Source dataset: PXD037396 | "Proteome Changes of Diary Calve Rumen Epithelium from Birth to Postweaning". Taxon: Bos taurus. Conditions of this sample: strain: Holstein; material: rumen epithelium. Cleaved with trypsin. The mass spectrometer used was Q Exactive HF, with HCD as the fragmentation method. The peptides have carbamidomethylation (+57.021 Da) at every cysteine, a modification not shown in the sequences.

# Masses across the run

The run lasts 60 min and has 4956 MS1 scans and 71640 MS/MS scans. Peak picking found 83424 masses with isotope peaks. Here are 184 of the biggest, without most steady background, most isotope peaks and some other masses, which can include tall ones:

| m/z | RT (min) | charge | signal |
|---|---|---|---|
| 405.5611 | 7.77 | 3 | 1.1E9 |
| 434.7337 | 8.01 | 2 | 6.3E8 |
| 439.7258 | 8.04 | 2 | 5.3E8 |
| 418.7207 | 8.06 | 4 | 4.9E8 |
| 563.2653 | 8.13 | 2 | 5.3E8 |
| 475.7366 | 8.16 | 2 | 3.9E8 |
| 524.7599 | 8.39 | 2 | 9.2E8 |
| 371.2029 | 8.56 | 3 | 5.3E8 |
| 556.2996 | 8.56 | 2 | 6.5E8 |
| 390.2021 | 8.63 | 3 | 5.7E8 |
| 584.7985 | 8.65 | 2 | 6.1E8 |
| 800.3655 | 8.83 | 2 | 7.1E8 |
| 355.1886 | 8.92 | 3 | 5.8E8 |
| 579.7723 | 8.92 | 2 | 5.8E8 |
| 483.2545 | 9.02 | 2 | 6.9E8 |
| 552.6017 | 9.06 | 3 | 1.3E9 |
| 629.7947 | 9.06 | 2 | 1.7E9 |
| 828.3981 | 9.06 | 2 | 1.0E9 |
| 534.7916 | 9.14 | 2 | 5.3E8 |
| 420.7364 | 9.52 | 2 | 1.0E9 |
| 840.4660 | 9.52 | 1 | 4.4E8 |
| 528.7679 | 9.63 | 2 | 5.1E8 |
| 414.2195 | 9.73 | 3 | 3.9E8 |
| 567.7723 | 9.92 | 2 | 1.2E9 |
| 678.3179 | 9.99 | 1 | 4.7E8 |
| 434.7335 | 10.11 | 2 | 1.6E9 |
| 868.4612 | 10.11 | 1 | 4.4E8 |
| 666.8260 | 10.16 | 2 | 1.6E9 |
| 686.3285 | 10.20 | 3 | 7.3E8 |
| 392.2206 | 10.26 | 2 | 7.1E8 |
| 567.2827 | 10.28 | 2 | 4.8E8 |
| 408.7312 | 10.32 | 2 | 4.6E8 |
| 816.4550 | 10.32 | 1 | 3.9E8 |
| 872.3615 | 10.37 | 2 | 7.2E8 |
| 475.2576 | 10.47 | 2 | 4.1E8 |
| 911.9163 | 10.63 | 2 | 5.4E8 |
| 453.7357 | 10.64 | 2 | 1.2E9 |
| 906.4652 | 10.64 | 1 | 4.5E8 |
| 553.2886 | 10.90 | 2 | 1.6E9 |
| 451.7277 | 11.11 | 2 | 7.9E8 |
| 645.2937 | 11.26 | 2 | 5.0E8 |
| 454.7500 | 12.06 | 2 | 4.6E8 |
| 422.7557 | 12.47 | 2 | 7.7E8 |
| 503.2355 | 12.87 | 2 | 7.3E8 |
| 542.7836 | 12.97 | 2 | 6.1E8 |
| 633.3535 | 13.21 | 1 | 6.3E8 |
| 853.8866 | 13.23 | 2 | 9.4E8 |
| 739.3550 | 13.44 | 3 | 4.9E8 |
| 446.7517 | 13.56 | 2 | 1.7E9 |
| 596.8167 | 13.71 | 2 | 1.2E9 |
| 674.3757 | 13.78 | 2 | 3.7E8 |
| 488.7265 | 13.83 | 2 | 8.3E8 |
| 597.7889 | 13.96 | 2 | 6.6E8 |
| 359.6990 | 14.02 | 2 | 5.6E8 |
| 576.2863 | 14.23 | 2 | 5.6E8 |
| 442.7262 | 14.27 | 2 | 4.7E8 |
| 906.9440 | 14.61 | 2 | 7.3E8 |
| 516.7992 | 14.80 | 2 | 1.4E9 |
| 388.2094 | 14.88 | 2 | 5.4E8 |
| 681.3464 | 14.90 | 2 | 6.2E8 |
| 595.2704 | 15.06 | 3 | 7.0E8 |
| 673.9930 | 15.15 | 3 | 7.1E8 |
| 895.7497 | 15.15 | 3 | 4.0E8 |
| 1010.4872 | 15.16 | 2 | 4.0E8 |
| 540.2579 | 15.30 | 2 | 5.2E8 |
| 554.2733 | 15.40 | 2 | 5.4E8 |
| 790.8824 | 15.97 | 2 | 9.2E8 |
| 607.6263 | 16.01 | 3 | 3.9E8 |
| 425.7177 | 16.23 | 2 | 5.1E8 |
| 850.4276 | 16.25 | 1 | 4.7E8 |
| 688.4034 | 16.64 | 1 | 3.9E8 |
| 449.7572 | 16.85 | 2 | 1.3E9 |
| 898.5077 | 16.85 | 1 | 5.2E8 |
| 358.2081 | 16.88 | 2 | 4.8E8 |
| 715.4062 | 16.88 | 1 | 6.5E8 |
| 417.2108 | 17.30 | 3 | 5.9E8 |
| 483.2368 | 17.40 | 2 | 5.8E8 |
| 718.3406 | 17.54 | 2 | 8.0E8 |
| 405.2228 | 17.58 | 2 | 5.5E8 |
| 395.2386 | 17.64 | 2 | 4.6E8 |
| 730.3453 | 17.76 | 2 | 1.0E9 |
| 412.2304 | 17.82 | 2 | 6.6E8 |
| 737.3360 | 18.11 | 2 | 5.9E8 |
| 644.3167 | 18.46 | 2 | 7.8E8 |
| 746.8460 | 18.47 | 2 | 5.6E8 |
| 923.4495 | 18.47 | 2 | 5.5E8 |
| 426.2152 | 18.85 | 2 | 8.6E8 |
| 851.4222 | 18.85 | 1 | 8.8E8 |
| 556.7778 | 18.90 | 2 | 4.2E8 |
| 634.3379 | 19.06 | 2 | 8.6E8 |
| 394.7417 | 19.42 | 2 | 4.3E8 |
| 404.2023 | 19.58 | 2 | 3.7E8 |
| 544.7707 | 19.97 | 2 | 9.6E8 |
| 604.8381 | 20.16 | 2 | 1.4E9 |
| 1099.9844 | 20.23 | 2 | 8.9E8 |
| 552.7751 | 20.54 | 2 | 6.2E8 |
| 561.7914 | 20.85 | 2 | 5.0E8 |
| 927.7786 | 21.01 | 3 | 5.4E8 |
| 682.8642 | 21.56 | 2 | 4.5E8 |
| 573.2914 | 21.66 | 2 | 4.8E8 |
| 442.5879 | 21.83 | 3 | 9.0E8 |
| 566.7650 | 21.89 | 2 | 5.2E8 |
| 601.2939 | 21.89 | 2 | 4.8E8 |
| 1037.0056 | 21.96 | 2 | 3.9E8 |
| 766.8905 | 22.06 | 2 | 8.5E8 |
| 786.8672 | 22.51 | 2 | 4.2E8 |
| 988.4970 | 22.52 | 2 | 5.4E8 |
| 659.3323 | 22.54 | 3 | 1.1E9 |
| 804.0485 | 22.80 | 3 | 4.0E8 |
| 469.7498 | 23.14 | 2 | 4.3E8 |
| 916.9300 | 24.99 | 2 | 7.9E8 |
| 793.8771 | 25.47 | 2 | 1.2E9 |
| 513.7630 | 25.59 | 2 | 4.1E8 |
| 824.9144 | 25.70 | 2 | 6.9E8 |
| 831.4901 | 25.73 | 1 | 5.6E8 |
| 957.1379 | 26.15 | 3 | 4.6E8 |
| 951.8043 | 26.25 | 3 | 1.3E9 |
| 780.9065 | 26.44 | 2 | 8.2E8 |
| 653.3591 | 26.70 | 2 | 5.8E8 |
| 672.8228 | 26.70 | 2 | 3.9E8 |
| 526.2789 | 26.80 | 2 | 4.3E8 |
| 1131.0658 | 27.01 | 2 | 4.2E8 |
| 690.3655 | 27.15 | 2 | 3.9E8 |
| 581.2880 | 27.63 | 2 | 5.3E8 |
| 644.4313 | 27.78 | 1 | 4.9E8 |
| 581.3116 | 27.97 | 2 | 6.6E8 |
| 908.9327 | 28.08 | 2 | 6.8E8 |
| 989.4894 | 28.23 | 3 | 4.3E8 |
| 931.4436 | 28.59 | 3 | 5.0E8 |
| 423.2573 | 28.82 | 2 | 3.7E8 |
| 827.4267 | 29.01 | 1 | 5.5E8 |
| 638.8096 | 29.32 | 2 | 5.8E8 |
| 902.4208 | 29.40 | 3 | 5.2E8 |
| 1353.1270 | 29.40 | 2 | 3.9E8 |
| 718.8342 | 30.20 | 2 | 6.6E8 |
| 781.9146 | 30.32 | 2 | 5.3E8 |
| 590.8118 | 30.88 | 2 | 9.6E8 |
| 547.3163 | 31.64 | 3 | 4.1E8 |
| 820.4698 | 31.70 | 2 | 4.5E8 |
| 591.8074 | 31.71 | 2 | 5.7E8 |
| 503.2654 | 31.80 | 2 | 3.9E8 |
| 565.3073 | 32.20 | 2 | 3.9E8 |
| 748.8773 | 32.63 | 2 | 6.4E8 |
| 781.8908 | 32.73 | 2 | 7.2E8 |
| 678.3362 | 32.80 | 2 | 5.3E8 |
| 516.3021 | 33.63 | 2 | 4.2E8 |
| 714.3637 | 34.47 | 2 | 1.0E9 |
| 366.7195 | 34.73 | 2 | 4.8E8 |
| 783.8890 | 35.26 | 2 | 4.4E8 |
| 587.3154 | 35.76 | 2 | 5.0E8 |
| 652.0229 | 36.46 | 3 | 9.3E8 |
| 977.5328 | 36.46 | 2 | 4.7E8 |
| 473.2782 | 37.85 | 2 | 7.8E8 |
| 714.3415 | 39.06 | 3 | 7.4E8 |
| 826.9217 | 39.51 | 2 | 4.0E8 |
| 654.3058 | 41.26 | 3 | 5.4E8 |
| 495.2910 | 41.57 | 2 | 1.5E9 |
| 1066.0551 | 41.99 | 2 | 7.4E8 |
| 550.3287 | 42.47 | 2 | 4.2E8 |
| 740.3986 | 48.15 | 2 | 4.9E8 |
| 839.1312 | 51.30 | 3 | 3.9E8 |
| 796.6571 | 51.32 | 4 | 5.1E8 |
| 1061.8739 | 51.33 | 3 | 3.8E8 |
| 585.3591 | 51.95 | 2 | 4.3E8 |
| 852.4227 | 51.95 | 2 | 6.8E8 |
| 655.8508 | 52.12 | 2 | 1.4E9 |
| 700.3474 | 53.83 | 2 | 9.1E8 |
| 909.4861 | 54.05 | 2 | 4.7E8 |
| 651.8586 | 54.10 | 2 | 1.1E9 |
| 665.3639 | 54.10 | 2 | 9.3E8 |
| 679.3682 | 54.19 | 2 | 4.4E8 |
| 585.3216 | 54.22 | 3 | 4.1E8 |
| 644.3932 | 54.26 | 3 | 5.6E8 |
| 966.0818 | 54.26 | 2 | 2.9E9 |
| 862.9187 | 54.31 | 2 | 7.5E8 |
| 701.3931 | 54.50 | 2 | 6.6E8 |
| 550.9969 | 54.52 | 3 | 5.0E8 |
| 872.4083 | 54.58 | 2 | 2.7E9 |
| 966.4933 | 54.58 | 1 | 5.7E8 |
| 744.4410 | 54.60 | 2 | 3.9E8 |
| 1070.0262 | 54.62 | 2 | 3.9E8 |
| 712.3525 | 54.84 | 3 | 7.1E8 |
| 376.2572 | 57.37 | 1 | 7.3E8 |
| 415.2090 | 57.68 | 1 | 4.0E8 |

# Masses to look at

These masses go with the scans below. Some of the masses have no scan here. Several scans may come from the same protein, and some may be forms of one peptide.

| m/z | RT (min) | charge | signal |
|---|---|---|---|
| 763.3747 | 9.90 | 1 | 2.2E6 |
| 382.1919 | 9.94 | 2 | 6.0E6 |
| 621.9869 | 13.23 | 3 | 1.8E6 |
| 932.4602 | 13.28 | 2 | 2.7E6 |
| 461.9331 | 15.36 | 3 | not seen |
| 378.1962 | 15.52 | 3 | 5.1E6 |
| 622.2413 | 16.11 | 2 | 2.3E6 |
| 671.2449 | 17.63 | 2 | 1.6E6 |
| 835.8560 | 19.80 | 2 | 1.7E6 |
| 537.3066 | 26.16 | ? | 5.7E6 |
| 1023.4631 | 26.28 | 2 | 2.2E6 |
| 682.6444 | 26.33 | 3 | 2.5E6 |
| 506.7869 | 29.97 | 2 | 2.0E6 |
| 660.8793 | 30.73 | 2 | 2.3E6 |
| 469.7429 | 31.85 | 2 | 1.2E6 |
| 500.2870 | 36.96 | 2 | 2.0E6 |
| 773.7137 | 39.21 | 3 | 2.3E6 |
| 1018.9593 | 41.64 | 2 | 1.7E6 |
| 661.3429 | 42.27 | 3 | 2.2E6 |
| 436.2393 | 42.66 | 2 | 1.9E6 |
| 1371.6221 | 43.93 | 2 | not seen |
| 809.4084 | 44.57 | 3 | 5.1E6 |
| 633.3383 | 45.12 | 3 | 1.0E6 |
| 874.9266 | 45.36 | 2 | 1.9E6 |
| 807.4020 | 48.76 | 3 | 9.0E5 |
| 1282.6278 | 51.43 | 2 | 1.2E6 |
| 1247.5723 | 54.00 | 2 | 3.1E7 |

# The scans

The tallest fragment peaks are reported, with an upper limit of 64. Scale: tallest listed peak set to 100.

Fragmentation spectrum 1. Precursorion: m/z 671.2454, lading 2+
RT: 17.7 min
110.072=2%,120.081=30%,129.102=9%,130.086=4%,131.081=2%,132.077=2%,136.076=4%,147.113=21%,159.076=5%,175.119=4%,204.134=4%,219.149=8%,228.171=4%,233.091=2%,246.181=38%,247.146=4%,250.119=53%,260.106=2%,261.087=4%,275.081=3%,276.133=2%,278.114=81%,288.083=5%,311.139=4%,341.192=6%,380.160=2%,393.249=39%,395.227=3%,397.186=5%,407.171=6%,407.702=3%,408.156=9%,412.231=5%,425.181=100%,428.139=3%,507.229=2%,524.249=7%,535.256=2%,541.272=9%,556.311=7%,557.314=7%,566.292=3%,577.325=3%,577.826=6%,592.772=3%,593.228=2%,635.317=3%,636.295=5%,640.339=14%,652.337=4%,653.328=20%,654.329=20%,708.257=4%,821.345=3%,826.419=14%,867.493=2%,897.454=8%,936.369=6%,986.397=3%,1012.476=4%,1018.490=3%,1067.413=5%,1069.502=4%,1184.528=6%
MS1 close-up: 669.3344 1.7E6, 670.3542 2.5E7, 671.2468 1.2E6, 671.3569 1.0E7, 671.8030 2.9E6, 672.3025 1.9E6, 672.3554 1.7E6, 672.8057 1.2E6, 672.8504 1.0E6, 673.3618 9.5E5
Sequence: NCMDIDECER
Probability: 90%
Runners-up: -
Peak annotations:
* 175.119 = y1+
* 593.228 = y4+
* 708.257 = y5+
* 821.345 = y6+
* 936.369 = y7+
* 1067.413 = y8+
* 275.081 = b2+

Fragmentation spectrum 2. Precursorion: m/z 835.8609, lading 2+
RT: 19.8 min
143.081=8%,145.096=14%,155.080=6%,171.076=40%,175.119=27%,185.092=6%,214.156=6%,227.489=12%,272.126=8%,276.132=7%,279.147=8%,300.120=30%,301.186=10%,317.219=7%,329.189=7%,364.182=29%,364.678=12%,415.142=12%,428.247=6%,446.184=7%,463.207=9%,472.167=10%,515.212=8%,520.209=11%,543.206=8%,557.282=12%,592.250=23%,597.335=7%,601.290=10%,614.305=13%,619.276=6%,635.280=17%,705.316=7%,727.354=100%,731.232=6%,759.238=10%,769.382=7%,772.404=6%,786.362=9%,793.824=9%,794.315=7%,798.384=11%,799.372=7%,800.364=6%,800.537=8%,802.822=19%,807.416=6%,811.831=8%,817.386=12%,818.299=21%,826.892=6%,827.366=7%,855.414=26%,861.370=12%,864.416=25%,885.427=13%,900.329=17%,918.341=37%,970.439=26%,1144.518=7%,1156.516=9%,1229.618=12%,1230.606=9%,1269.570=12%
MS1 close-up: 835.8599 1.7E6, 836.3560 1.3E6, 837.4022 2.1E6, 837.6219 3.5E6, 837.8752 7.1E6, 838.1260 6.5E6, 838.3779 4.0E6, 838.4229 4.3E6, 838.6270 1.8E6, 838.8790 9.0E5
Sequence: GESGSPGEN[+0.9840]GSPGPMGPR
Probability: 85%
Runners-up: anything else (prob. 15%)
Peak annotations:
* 175.119 = y1+
* 329.189 = y3+
* 557.282 = y5+
* 614.305 = y6+
* 798.384 = y8+
* 855.414 = y9+
* 970.439 = y10+
* 1156.516 = y12+
* 515.212 = b6+

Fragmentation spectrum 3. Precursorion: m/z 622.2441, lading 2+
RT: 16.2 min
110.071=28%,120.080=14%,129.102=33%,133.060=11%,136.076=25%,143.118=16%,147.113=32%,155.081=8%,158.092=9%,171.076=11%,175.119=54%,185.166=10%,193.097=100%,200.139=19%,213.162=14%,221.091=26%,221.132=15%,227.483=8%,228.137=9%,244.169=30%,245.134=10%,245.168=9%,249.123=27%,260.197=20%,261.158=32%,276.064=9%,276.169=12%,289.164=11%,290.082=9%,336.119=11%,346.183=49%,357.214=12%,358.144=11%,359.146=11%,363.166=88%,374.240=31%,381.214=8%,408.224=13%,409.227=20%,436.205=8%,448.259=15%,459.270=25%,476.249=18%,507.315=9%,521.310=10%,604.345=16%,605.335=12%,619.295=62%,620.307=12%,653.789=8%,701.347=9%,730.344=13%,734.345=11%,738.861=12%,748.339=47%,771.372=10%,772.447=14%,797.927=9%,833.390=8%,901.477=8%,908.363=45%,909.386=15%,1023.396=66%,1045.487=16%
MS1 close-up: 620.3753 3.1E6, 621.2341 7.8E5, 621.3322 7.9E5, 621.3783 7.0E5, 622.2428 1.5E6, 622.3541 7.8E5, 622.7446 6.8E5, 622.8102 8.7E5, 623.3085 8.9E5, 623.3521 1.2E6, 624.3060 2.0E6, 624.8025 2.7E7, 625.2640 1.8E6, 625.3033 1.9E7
Sequence: GYDCECLGGGR
Probability: 99%
Runners-up: -
Peak annotations:
* 175.119 = y1+
* 289.164 = y3+
* 346.183 = y4+
* 459.270 = y5+
* 619.295 = y6+
* 748.339 = y7+
* 908.363 = y8+
* 1023.396 = y9+
* 221.091 = b2+
* 336.119 = b3+
* 158.092 = y1-NH3+
* 193.097 = a2+
* 276.064 = internal-DC
* 290.082 = internal-CE
* 136.076 = immonium Y

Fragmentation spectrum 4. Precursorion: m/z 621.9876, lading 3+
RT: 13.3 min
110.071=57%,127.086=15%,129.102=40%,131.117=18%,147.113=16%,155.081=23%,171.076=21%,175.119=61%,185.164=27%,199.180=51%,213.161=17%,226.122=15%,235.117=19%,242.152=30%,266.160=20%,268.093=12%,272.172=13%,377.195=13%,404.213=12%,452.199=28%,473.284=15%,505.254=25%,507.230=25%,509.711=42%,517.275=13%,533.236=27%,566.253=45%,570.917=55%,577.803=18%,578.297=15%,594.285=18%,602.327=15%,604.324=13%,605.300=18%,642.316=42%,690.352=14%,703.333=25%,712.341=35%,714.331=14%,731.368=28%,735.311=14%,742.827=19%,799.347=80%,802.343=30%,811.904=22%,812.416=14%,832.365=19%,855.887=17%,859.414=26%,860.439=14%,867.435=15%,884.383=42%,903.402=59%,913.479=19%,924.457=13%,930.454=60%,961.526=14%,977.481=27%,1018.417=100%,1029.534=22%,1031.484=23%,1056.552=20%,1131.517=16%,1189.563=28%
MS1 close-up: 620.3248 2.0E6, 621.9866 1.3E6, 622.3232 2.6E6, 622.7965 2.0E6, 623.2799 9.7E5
Sequence: LQAKPHCVAQEEQGLR
Probability: 99%
Runners-up: -
Peak annotations:
* 175.119 = y1+
* 473.284 = y4+
* 602.327 = y5+
* 731.368 = y6+
* 930.454 = y8+
* 1029.534 = y9+
* 1189.563 = y10+
* 712.341 = y12++
* 811.904 = y14++
* 242.152 = b2+
* 703.333 = y12-H2O++
* 867.435 = y15-NH3++
* 110.071 = immonium H

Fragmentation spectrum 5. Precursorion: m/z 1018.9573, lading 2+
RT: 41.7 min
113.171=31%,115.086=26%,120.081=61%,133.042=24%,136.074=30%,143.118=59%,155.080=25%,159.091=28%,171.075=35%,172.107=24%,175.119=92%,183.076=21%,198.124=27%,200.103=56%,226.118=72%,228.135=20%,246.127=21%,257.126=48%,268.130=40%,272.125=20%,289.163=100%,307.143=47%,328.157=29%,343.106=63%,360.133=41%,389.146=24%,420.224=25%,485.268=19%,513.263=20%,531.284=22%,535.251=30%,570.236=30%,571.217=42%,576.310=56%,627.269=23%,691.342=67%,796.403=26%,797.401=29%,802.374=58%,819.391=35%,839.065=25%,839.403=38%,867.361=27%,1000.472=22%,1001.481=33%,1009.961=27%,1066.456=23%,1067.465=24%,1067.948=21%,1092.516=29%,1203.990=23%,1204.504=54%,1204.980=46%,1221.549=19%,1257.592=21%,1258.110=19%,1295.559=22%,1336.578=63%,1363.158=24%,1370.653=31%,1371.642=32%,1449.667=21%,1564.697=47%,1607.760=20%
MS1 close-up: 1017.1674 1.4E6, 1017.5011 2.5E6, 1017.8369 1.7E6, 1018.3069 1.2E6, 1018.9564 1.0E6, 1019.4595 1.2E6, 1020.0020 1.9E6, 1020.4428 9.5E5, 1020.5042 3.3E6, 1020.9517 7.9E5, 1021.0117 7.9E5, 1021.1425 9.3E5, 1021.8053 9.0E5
Sequence: QACIDIDECIQN[+0.9840]GVLCK
Probability: 99%
Runners-up: -
Peak annotations:
* 307.143 = y2+
* 420.224 = y3+
* 576.310 = y5+
* 691.342 = y6+
* 819.391 = y7+
* 1092.516 = y9+
* 1221.549 = y10+
* 1336.578 = y11+
* 1449.667 = y12+
* 1564.697 = y13+
* 839.403 = y14++
* 200.103 = b2+
* 360.133 = b3+
* 802.374 = y7-NH3+
* 183.076 = b2-NH3+
* 343.106 = b3-NH3+
* 570.236 = b5-H2O+
* 571.217 = b5-NH3+
* 172.107 = a2+
* 1009.961 = precursor-H2O++
* 272.125 = internal-N[+0.9840]GV
* 389.146 = internal-CID
* 133.042 = immonium C(cam)

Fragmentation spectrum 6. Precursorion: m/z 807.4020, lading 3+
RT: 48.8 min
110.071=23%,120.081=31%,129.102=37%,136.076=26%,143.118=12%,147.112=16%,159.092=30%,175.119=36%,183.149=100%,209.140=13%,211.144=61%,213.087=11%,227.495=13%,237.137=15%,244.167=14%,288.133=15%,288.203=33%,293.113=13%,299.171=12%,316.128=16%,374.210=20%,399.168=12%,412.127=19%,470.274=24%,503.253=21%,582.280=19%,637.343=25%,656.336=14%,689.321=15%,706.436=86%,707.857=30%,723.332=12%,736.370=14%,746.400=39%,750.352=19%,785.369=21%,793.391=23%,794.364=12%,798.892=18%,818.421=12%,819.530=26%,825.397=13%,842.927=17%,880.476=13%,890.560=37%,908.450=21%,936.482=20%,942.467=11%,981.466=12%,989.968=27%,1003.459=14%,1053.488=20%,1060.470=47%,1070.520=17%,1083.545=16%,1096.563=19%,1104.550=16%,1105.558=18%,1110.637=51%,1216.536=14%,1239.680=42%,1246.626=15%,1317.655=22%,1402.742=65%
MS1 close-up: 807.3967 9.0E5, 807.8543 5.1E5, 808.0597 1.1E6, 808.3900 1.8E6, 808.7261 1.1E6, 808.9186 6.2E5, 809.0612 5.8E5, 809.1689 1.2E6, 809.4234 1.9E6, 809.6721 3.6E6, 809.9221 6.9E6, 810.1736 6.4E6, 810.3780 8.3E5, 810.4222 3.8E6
Sequence: EWIKPIMFSGGIGSMEADHVSK at M+1
Probability: 90%
Runners-up: -
Peak annotations:
* 147.112 = y1+
* 470.274 = y4+
* 656.336 = y6+
* 785.369 = y7+
* 1003.459 = y9+
* 1060.470 = y10+
* 316.128 = b2+
* 1246.626 = b11+
* 129.102 = y1-H2O+
* 637.343 = b5-NH3+
* 880.476 = b7-H2O+
* 288.133 = a2+
* 110.071 = immonium H
* 120.081 = immonium F
* 159.092 = immonium W

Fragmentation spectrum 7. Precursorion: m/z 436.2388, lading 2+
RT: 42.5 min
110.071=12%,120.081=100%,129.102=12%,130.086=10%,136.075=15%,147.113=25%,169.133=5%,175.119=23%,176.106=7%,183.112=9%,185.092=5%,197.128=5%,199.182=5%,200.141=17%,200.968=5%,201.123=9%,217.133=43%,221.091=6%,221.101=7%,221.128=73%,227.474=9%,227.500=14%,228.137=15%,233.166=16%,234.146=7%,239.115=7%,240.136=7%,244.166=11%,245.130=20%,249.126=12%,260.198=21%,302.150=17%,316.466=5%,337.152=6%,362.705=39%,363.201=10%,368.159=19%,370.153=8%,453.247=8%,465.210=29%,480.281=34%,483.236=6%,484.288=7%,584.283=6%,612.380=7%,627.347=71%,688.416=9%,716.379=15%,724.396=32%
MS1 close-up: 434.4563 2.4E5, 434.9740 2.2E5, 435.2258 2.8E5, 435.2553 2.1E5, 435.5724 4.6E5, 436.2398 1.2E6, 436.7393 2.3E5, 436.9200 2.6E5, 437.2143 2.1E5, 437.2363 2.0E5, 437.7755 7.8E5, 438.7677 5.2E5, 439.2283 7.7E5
Sequence: FPFGYIK
Probability: 95%
Runners-up: -
Peak annotations:
* 147.113 = y1+
* 260.198 = y2+
* 480.281 = y4+
* 627.347 = y5+
* 724.396 = y6+
* 362.705 = y6++
* 245.130 = b2+
* 129.102 = y1-H2O+
* 130.086 = y1-NH3+
* 217.133 = a2+
* 221.091 = internal-GY
* 302.150 = internal-PFG
* 368.159 = internal-FGY
* 120.081 = immonium F
* 136.075 = immonium Y

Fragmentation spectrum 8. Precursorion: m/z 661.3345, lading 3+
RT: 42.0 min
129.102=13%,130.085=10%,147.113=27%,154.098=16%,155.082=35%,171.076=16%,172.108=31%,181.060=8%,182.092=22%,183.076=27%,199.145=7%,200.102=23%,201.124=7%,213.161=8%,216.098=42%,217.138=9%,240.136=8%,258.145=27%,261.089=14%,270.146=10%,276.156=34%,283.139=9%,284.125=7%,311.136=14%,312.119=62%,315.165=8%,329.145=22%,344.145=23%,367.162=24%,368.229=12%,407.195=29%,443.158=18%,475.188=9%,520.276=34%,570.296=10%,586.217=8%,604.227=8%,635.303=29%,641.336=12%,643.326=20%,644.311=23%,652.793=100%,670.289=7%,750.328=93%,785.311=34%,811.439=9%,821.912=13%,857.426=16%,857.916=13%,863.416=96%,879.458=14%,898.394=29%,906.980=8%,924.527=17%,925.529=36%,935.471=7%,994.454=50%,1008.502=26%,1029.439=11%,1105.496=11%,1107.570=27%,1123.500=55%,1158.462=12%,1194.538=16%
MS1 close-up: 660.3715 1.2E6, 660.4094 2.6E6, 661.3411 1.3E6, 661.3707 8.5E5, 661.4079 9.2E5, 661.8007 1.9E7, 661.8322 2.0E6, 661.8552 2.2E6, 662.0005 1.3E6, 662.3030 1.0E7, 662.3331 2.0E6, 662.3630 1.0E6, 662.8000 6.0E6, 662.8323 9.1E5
Sequence: unknown

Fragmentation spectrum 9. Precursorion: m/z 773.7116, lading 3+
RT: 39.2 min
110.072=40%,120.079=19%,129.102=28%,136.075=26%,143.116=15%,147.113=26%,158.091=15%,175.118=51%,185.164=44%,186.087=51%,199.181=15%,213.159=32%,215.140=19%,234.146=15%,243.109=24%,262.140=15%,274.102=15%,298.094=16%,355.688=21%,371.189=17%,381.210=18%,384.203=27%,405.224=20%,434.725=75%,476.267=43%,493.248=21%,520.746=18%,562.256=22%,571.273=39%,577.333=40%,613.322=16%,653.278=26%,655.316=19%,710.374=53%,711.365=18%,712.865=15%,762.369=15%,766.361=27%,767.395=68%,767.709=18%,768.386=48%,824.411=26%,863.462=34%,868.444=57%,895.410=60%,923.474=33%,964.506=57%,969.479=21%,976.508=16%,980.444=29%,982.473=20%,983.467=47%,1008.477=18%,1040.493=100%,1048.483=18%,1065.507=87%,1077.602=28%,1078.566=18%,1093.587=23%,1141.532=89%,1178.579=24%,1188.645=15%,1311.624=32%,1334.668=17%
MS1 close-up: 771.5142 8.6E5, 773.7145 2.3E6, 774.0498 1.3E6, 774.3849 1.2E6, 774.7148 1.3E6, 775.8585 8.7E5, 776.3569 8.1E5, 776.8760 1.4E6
Sequence: NAGLHCLELGLTGDTGPHAMVR
Probability: 99%
Runners-up: -
Peak annotations:
* 175.118 = y1+
* 405.224 = y3+
* 476.267 = y4+
* 613.322 = y5+
* 710.374 = y6+
* 355.688 = y6++
* 767.395 = y7+
* 384.203 = y7++
* 868.444 = y8+
* 434.725 = y8++
* 983.467 = y9+
* 1040.493 = y10+
* 520.746 = y10++
* 1141.532 = y11+
* 571.273 = y11++
* 1311.624 = y13+
* 712.865 = y14++
* 982.473 = y18++
* 186.087 = b2+
* 243.109 = b3+
* 493.248 = b5+
* 653.278 = b6+
* 766.361 = b7+
* 895.410 = b8+
* 1008.477 = b9+
* 1065.507 = b10+
* 1178.579 = b11+
* 768.386 = y15-H2O++
* 1048.483 = b10-NH3+
* 158.091 = a2+
* 767.709 = precursor-H2O+++
* 215.140 = internal-LT
* 274.102 = internal-TGD
* 298.094 = internal-HC
* 110.072 = immonium H
Likely co-fragmented peptide: VLEQLTGQTPVFSK/2 at m/z 773.92, with y1+ 147.113, b2+ 213.159, y3+ 381.210, y5+ 577.333, y8+ 863.462, y9+ 964.506

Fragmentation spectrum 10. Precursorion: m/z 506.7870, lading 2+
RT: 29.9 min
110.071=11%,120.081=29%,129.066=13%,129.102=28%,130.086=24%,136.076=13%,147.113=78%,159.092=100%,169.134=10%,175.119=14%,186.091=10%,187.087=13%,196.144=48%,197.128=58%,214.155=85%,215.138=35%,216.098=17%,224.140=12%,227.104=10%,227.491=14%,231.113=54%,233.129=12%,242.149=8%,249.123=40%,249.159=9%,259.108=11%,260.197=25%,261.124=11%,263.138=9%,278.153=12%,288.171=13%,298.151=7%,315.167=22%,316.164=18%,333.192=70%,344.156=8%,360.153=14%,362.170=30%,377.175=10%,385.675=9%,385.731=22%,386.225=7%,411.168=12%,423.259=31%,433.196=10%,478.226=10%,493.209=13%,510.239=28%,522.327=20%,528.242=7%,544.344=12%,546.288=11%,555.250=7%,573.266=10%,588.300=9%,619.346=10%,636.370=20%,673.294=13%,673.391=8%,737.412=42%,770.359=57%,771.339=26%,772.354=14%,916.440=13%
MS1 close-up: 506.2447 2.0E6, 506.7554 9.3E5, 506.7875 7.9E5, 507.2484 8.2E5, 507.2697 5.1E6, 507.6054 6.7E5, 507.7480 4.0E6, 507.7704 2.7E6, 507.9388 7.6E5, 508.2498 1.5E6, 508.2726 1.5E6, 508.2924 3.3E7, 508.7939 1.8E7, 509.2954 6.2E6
Sequence: ELPELQGVK
Probability: 90%
Runners-up: -
Peak annotations:
* 147.113 = y1+
* 544.344 = y5+
* 673.391 = y6+
* 385.731 = y7++
* 129.102 = y1-H2O+
* 130.086 = y1-NH3+
* 215.138 = a2+

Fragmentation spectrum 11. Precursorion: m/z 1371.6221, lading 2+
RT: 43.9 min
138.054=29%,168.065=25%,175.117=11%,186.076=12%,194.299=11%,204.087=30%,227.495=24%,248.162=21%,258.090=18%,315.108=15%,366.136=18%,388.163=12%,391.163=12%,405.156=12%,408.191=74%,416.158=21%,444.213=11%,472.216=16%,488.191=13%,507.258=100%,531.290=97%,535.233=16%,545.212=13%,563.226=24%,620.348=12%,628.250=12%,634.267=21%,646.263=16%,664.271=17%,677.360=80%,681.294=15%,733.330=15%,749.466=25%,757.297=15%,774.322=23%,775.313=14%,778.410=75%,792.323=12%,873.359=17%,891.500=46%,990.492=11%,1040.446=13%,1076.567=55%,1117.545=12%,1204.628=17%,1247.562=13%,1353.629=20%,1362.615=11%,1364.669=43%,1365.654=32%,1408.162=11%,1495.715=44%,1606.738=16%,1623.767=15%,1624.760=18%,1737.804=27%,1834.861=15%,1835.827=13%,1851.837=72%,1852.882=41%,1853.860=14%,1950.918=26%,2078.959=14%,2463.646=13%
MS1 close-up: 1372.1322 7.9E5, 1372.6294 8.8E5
Sequence: TGPCFTQVNNQMCQGQLTGIVCTK
Probability: 99%
Runners-up: -
Peak annotations:
* 248.162 = y2+
* 408.191 = y3+
* 507.258 = y4+
* 620.348 = y5+
* 677.360 = y6+
* 778.410 = y7+
* 891.500 = y8+
* 1076.567 = y10+
* 1204.628 = y11+
* 1364.669 = y12+
* 1495.715 = y13+
* 1623.767 = y14+
* 1737.804 = y15+
* 1851.837 = y16+
* 1950.918 = y17+
* 2078.959 = y18+
* 416.158 = b4+
* 563.226 = b5+
* 664.271 = b6+
* 792.323 = b7+
* 1247.562 = b11+
* 391.163 = y3-NH3+
* 1606.738 = y14-NH3+
* 545.212 = b5-H2O+
* 646.263 = b6-H2O+
* 774.322 = b7-H2O+
* 775.313 = b7-NH3+
* 388.163 = a4+
* 535.233 = a5+
* 1362.615 = precursor-H2O++
* 258.090 = internal-PC
* 405.156 = internal-PCF
* 488.191 = internal-NNQM
* 634.267 = internal-PCFTQ
* 733.330 = internal-PCFTQV
* 1624.760 = y14+ isotope

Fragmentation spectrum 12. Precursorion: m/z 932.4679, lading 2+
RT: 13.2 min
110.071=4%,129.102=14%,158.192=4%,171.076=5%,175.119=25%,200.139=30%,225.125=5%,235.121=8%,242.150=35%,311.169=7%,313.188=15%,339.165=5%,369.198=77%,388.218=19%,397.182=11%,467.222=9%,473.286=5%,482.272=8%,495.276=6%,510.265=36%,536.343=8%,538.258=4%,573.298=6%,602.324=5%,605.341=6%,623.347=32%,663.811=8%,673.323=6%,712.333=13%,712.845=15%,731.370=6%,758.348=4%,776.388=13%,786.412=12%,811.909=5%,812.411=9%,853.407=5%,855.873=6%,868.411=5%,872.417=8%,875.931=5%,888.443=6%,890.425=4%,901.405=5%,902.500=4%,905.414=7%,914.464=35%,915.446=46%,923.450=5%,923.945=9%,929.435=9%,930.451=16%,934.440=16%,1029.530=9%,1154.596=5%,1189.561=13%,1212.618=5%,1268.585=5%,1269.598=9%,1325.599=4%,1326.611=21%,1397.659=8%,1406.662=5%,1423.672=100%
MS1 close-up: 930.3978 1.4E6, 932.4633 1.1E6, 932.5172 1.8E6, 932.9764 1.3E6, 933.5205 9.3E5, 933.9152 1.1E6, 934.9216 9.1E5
Same neutral mass as scan 4, at another charge and at about the same time. Shared peaks include that scan's y4+, y5+, y6+, y8+, y9+, y10+, y12++ and y14++.
Sequence: LQAKPHCVAQEEQGLR
Probability: 90%
Runners-up: -
Peak annotations:
* 175.119 = y1+
* 473.286 = y4+
* 602.324 = y5+
* 731.370 = y6+
* 930.451 = y8+
* 1029.530 = y9+
* 1189.561 = y10+
* 1326.611 = y11+
* 663.811 = y11++
* 1423.672 = y12+
* 712.333 = y12++
* 776.388 = y13++
* 811.909 = y14++
* 875.931 = y15++
* 242.150 = b2+
* 313.188 = b3+
* 1406.662 = y12-NH3+
* 225.125 = b2-NH3+
* 110.071 = immonium H
* 812.411 = y14++ isotope

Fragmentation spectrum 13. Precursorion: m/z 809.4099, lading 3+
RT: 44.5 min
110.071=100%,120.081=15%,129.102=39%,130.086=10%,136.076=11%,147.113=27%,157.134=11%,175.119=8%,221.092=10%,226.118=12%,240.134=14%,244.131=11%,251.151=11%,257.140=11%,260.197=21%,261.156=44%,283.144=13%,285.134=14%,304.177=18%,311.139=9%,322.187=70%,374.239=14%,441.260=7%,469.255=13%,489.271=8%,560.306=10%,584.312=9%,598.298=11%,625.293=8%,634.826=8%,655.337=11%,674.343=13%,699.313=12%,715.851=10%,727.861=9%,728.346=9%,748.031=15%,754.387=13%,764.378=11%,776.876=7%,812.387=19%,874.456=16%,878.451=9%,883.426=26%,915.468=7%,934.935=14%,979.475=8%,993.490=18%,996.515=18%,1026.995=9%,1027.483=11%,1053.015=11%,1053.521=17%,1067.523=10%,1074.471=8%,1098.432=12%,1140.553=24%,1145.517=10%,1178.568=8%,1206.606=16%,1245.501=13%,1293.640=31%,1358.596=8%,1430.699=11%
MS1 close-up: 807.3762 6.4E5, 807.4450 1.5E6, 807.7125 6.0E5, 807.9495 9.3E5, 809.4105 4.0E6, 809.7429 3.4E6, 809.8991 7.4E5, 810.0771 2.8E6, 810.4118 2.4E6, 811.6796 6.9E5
Sequence: ALHFEGVEIHSGFQSLNADINK
Probability: 99%
Runners-up: -
Peak annotations:
* 147.113 = y1+
* 261.156 = y2+
* 374.239 = y3+
* 489.271 = y4+
* 560.306 = y5+
* 674.343 = y6+
* 874.456 = y8+
* 1206.606 = y11+
* 1293.640 = y12+
* 1430.699 = y13+
* 715.851 = y13++
* 979.475 = y18++
* 1053.015 = y19++
* 748.031 = y20+++
* 322.187 = b3+
* 469.255 = b4+
* 598.298 = b5+
* 754.387 = b7+
* 883.426 = b8+
* 996.515 = b9+
* 776.876 = b14++
* 1026.995 = b19++
* 1140.553 = b21++
* 129.102 = y1-H2O+
* 130.086 = y1-NH3+
* 244.131 = y2-NH3+
* 304.177 = b3-H2O+
* 157.134 = a2+
* 441.260 = a4+
* 251.151 = internal-LH
* 257.140 = internal-HF-CO
* 285.134 = internal-HF
* 110.071 = immonium H
* 120.081 = immonium F
* 1053.521 = y19++ isotope

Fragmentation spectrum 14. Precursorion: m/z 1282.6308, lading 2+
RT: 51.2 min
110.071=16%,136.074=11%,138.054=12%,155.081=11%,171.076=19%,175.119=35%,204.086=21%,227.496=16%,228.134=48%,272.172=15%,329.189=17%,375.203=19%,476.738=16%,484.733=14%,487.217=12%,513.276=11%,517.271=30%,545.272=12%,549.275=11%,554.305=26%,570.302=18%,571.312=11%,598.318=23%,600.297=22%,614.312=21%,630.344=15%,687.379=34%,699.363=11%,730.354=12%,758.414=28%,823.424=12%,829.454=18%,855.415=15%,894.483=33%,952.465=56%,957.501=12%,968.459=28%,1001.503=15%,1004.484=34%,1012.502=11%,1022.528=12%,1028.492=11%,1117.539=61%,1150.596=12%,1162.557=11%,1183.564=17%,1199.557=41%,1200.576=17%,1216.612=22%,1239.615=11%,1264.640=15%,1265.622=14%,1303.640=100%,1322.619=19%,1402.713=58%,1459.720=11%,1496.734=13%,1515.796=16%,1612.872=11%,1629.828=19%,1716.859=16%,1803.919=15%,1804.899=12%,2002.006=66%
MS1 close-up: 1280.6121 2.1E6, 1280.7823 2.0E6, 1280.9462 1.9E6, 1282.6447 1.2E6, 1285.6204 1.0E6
Sequence: LNFSTPTSSNIVSVCQAAGLGAVDR
Probability: 90%
Runners-up: -
Peak annotations:
* 175.119 = y1+
* 517.271 = y5+
* 687.379 = y7+
* 758.414 = y8+
* 829.454 = y9+
* 957.501 = y10+
* 1117.539 = y11+
* 1216.612 = y12+
* 1303.640 = y13+
* 1402.713 = y14+
* 1515.796 = y15+
* 1629.828 = y16+
* 1716.859 = y17+
* 1803.919 = y18+
* 2002.006 = y20+
* 1001.503 = y20++
* 228.134 = b2+
* 375.203 = b3+
* 1162.557 = b11+
* 600.297 = y12-NH3++
* 545.272 = b5-H2O+
* 487.217 = internal-PTSSN

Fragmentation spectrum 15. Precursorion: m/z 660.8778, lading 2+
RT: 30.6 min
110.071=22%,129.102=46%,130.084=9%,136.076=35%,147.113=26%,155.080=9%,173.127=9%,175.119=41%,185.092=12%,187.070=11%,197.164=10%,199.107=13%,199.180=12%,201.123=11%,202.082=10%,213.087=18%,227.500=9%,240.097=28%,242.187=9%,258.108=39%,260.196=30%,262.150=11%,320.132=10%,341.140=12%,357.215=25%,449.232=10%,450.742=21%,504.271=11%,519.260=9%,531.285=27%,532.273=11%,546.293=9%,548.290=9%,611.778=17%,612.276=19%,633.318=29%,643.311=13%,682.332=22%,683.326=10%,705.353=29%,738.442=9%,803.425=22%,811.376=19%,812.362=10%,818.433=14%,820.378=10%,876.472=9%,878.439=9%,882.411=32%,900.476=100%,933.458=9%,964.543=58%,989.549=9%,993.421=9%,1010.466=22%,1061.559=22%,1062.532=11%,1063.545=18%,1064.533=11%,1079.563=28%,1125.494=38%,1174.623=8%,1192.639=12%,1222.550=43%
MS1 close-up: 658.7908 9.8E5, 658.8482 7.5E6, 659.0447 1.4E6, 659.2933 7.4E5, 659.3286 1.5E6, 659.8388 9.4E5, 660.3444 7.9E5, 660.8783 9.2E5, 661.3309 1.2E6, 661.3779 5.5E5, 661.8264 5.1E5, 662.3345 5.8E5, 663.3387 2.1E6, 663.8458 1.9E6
Sequence: KLDPELHLDIK
Probability: 99%
Runners-up: -
Peak annotations:
* 147.113 = y1+
* 260.196 = y2+
* 738.442 = y6+
* 964.543 = y8+
* 1079.563 = y9+
* 1192.639 = y10+
* 242.187 = b2+
* 357.215 = b3+
* 1061.559 = b9+
* 531.285 = b9++
* 129.102 = y1-H2O+
* 130.084 = y1-NH3+
* 1062.532 = y9-NH3+
* 705.353 = internal-PELHLD
* 110.071 = immonium H

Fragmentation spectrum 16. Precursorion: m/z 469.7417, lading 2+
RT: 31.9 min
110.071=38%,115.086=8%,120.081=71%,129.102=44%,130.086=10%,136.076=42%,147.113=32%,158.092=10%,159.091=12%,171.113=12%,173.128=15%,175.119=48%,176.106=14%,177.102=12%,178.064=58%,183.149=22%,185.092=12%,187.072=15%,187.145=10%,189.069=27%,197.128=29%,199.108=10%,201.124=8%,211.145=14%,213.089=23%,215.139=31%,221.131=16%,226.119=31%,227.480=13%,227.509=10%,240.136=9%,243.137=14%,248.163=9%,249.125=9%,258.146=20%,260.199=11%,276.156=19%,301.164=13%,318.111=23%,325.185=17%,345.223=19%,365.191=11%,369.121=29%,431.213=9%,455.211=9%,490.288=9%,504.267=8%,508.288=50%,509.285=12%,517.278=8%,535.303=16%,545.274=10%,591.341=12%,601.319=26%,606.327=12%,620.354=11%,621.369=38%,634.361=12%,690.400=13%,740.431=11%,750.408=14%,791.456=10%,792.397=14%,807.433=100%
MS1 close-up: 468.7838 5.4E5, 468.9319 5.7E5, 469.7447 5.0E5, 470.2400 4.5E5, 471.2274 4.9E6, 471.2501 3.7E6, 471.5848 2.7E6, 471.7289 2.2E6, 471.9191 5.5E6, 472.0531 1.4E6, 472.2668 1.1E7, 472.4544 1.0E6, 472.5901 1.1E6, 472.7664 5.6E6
Sequence: MGELYGLR
Probability: 99%
Runners-up: -
Peak annotations:
* 175.119 = y1+
* 345.223 = y3+
* 508.288 = y4+
* 621.369 = y5+
* 750.408 = y6+
* 807.433 = y7+
* 189.069 = b2+
* 318.111 = b3+
* 158.092 = y1-NH3+
* 136.076 = immonium Y

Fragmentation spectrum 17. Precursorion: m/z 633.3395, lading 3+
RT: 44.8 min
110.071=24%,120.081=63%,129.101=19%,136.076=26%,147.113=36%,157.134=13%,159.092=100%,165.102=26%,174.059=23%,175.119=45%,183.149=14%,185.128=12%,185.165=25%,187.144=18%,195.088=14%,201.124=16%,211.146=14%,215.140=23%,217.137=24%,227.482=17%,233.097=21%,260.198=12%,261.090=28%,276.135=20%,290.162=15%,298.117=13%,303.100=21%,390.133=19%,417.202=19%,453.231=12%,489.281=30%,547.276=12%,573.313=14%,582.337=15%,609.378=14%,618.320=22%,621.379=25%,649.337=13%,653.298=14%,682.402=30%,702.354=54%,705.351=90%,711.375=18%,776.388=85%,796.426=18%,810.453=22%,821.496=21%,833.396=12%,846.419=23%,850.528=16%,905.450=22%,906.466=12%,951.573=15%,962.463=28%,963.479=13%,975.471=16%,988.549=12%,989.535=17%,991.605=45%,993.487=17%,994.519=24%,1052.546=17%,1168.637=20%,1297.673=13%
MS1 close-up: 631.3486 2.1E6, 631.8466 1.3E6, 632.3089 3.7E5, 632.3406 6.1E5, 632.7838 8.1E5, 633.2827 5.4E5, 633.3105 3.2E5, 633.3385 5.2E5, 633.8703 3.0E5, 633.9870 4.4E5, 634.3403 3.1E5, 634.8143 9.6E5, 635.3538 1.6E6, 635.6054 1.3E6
Sequence: HGLPPAEMAALVEHINAK
Probability: 99%
Runners-up: -
Peak annotations:
* 147.113 = y1+
* 582.337 = y5+
* 711.375 = y6+
* 810.453 = y7+
* 195.088 = b2+
* 573.313 = b6+
* 702.354 = b7+
* 833.396 = b8+
* 417.202 = b8++
* 975.471 = b10+
* 129.101 = y1-H2O+
* 201.124 = y2-NH3+
* 290.162 = b3-H2O+
* 110.071 = immonium H

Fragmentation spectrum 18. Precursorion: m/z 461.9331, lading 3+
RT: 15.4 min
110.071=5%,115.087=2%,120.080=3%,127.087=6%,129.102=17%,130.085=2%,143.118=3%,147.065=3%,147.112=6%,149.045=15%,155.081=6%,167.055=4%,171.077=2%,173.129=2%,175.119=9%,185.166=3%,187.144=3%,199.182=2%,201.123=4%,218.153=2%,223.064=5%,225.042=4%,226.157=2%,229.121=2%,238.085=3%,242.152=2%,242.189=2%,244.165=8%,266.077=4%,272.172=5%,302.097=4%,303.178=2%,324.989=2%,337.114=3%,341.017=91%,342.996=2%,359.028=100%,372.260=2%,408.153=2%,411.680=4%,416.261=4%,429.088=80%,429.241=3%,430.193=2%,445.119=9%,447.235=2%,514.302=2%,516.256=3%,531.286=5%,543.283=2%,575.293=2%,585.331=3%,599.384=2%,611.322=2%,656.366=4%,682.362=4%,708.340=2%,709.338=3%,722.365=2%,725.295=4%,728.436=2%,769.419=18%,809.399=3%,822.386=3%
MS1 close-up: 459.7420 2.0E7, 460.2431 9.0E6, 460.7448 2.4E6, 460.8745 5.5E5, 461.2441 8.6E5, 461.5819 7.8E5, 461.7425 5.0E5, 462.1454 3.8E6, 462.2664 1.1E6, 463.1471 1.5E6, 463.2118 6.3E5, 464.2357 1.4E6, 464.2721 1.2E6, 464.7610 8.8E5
Sequence: LKN[+0.9840]GELENIKPK
Probability: 90%
Runners-up: -
Peak annotations:
* 147.112 = y1+
* 244.165 = y2+
* 372.260 = y3+
* 599.384 = y5+
* 728.436 = y6+
* 514.302 = y9++
* 242.189 = b2+
* 543.283 = b5+
* 656.366 = b6+
* 129.102 = y1-H2O+
* 130.085 = y1-NH3+
* 226.157 = y2-H2O+

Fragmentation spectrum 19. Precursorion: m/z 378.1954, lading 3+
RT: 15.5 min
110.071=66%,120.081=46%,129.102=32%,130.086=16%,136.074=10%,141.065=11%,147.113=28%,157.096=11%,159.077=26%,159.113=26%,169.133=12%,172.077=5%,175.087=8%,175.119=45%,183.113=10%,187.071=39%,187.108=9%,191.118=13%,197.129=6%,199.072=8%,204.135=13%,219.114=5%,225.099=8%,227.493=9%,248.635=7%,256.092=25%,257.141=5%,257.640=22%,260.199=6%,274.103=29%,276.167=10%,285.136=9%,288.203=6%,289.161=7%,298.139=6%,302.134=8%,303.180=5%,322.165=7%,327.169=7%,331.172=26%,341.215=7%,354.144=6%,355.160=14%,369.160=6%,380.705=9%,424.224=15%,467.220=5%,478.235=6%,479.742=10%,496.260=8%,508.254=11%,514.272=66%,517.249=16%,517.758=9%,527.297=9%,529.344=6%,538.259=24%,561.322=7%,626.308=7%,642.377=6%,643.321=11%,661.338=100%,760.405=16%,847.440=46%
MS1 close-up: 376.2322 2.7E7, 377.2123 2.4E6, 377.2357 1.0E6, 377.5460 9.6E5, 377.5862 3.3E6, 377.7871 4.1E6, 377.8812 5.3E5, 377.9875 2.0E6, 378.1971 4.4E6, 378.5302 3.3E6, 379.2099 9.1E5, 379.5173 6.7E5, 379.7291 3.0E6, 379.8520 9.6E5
Sequence: VGESVFHTTR
Probability: 99%
Runners-up: -
Peak annotations:
* 175.119 = y1+
* 276.167 = y2+
* 514.272 = y4+
* 257.640 = y4++
* 661.338 = y5+
* 331.172 = y5++
* 760.405 = y6+
* 380.705 = y6++
* 847.440 = y7+
* 424.224 = y7++
* 517.249 = y9++
* 157.096 = b2+
* 479.742 = b9++
* 496.260 = y4-H2O+
* 248.635 = y4-H2O++
* 643.321 = y5-H2O+
* 322.165 = y5-H2O++
* 508.254 = y9-H2O++
* 355.160 = b4-H2O+
* 129.102 = a2+
* 159.077 = internal-GE-CO
* 159.113 = internal-SV-CO
* 187.071 = internal-GE
* 187.108 = internal-SV
* 256.092 = internal-GES-H2O
* 257.141 = internal-FH-CO
* 274.103 = internal-GES
* 285.136 = internal-FH
* 110.071 = immonium H
* 120.081 = immonium F

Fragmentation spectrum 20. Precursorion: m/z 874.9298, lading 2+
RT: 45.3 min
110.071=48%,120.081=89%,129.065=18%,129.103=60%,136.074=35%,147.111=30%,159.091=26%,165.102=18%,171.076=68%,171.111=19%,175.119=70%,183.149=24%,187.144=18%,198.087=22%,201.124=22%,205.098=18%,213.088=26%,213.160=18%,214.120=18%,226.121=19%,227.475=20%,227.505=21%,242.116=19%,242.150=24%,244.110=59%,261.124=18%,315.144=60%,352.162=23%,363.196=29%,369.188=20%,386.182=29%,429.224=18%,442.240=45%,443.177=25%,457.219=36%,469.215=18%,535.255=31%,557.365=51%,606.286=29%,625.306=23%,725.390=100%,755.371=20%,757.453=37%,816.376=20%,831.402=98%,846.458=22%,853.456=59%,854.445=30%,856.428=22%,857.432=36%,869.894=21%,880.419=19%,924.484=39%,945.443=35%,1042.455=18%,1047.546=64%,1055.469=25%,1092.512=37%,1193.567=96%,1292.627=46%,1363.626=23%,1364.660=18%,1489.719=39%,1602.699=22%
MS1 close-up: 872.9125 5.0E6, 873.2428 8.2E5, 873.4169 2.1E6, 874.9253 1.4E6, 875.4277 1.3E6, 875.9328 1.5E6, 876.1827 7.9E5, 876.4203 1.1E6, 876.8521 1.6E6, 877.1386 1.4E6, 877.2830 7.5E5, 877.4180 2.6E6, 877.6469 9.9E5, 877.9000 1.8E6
Sequence: GWAAAVTFNPQAGAEMK
Probability: 99%
Runners-up: -
Peak annotations:
* 147.111 = y1+
* 535.255 = y5+
* 606.286 = y6+
* 831.402 = y8+
* 945.443 = y9+
* 1092.512 = y10+
* 1193.567 = y11+
* 1292.627 = y12+
* 244.110 = b2+
* 315.144 = b3+
* 386.182 = b4+
* 457.219 = b5+
* 129.103 = y1-H2O+
* 261.124 = y2-NH3+
* 429.224 = a5+
* 214.120 = internal-AAA
* 242.150 = internal-AAV
* 120.081 = immonium F
* 159.091 = immonium W

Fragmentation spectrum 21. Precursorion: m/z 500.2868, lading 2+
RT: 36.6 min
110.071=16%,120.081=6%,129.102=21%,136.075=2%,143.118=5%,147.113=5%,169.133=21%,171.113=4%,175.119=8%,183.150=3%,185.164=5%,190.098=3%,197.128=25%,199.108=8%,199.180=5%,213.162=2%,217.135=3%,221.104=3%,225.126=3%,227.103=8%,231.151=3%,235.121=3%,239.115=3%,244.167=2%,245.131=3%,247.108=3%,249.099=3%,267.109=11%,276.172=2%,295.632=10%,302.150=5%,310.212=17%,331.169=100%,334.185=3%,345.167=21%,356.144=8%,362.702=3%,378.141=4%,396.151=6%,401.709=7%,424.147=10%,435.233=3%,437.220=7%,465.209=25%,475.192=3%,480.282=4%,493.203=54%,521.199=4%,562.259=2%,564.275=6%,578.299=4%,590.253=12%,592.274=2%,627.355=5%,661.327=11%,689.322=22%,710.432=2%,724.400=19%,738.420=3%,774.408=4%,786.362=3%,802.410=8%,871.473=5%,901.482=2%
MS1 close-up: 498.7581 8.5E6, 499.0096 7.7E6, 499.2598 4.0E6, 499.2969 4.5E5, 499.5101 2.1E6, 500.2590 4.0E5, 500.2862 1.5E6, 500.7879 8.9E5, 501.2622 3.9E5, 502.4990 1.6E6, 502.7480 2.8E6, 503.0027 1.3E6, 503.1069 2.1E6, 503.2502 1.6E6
Relative to scan 7, the neutral mass is about 128.10 Da heavier. The peaks in common include that scan's y1+, y4+, y5+, y6+ and y6++.
Sequence: KFPFGYIK
Probability: 90%
Runners-up: -
Peak annotations:
* 147.113 = y1+
* 480.282 = y4+
* 627.355 = y5+
* 724.400 = y6+
* 362.702 = y6++
* 871.473 = y7+
* 276.172 = b2+
* 129.102 = y1-H2O+
* 120.081 = immonium F
* 136.075 = immonium Y

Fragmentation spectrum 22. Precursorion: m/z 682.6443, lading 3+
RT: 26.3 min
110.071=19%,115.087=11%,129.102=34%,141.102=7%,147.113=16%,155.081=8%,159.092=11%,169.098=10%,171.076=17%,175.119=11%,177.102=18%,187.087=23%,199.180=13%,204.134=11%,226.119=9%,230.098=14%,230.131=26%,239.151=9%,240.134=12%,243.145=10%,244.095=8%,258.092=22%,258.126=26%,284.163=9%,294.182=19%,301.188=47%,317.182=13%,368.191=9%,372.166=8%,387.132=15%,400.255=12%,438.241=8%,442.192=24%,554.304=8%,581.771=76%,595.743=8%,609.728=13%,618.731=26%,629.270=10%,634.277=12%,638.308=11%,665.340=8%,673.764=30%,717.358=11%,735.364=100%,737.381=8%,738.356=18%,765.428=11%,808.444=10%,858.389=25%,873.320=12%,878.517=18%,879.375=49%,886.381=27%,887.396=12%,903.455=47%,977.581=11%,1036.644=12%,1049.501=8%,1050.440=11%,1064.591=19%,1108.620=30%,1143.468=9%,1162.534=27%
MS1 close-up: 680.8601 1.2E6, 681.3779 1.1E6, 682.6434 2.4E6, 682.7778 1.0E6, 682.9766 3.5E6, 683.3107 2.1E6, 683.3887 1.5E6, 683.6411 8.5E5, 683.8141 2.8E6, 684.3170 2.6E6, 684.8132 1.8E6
Sequence: AWNKPCEPCPAPGTADFK
Probability: 90%
Runners-up: -
Peak annotations:
* 147.113 = y1+
* 294.182 = y2+
* 638.308 = y6+
* 735.364 = y7+
* 368.191 = y7++
* 903.455 = y9+
* 258.126 = b2+
* 372.166 = b3+
* 886.381 = b7+
* 1143.468 = b9+
* 129.102 = y1-H2O+
* 717.358 = y7-H2O+
* 230.131 = a2+
* 858.389 = a7+
* 226.119 = internal-APG
* 387.132 = internal-PCE
* 442.192 = internal-PGTAD
* 159.092 = immonium W

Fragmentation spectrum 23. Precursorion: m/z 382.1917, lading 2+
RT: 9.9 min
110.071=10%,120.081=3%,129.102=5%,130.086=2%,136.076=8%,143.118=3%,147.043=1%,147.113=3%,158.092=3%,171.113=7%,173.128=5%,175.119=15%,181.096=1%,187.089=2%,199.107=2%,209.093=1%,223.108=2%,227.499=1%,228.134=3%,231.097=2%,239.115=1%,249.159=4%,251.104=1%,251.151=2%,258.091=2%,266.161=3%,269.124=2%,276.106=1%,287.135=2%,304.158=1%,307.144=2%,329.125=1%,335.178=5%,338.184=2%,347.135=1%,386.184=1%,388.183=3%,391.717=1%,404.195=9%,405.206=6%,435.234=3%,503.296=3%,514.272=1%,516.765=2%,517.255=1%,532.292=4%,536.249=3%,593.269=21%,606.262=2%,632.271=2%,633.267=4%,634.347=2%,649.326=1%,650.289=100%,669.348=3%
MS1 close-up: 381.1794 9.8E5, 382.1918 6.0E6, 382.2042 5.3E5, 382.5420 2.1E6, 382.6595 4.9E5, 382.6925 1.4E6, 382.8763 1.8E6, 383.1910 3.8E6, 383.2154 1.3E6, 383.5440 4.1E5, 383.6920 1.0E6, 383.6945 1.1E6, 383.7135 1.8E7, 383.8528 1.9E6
Sequence: IGGMTER
Probability: 99%
Runners-up: -
Peak annotations:
* 175.119 = y1+
* 304.158 = y2+
* 405.206 = y3+
* 536.249 = y4+
* 593.269 = y5+
* 650.289 = y6+
* 171.113 = b2+
* 228.134 = b3+
* 158.092 = y1-NH3+
* 287.135 = y2-NH3+
* 388.183 = y3-NH3+
* 632.271 = y6-H2O+
* 633.267 = y6-NH3+
* 143.118 = a2+
* 231.097 = internal-TE
* 347.135 = internal-GGMT

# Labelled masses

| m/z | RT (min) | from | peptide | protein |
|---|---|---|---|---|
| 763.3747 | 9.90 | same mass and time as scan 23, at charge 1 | IGGMTER | Fumarate hydratase, mitochondrial (Q148D3) |
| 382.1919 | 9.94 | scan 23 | IGGMTER | Fumarate hydratase, mitochondrial (Q148D3) |
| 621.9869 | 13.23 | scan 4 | LQAKPHCVAQEEQGLR | PFAS |
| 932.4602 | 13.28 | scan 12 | LQAKPHCVAQEEQGLR | PFAS |
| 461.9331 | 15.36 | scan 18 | LKN[+0.9840]GELENIKPK | PAFAH1B2P68402 |
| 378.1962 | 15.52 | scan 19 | VGESVFHTTR | NDUFA13 |
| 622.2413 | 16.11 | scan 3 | GYDCECLGGGR | PHPT1 |
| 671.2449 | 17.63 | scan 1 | NCMDIDECER | FBN2 |
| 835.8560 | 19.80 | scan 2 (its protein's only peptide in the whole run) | GESGSPGEN[+0.9840]GSPGPMGPR | COL2A1 (rests on one peptide) |
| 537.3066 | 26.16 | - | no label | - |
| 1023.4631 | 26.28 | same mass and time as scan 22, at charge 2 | AWNKPCEPCPAPGTADFK | FBN2 |
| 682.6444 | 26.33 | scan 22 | AWNKPCEPCPAPGTADFK | FBN2 |
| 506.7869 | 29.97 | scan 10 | ELPELQGVK | PFAS |
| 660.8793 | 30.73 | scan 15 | KLDPELHLDIK | ILF2 |
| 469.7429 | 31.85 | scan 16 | MGELYGLR | NDUFA13 |
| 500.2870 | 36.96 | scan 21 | KFPFGYIK | SERPINB1 |
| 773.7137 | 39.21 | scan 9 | NAGLHCLELGLTGDTGPHAMVR | PFAS |
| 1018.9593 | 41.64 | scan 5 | QACIDIDECIQN[+0.9840]GVLCK | FBN2 |
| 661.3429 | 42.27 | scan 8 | no label | - |
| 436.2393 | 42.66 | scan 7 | FPFGYIK | SERPINB1 |
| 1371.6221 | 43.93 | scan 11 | TGPCFTQVNNQMCQGQLTGIVCTK | FBN2 |
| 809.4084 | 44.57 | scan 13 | ALHFEGVEIHSGFQSLNADINK | SERPINB1 |
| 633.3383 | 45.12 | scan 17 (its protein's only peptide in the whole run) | HGLPPAEMAALVEHINAK | PLPBP (rests on one peptide) |
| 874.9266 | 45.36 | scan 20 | GWAAAVTFNPQAGAEMK | PFAS |
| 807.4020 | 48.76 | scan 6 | EWIKPIMFSGGIGSMEADHVSK at M+1 | PFAS |
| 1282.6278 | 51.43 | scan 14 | LNFSTPTSSNIVSVCQAAGLGAVDR | PFAS |
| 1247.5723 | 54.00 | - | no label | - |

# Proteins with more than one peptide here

- Scans 1, 5, 11 and 22: 4 peptides of Fibrillin-2 (FBN2, F1MTZ4). These scans cover residues 213-236, 571-587, 1155-1164 and 1771-1788 of its 2912 residues.
- Scans 4, 6, 9, 10, 12, 14 and 20: 6 peptides of Phosphoribosylformylglycinamidine synthase (PFAS, F1N4K1). These scans cover residues 58-66, 123-147, 448-469, 999-1020, 1050-1065 and 1157-1173 of its 1367 residues.
- Scans 7, 13 and 21: 3 peptides of Leukocyte elastase inhibitor (SERPINB1, Q1JPB0). These scans cover residues 57-78 and 202-209 of its 377 residues.
- Scans 16 and 19: 2 peptides of NADH dehydrogenase [ubiquinone] 1 alpha subcomplex subunit 13 (NDUFA13, Q95KV7). These scans cover residues 106-115 and 121-128 of its 144 residues.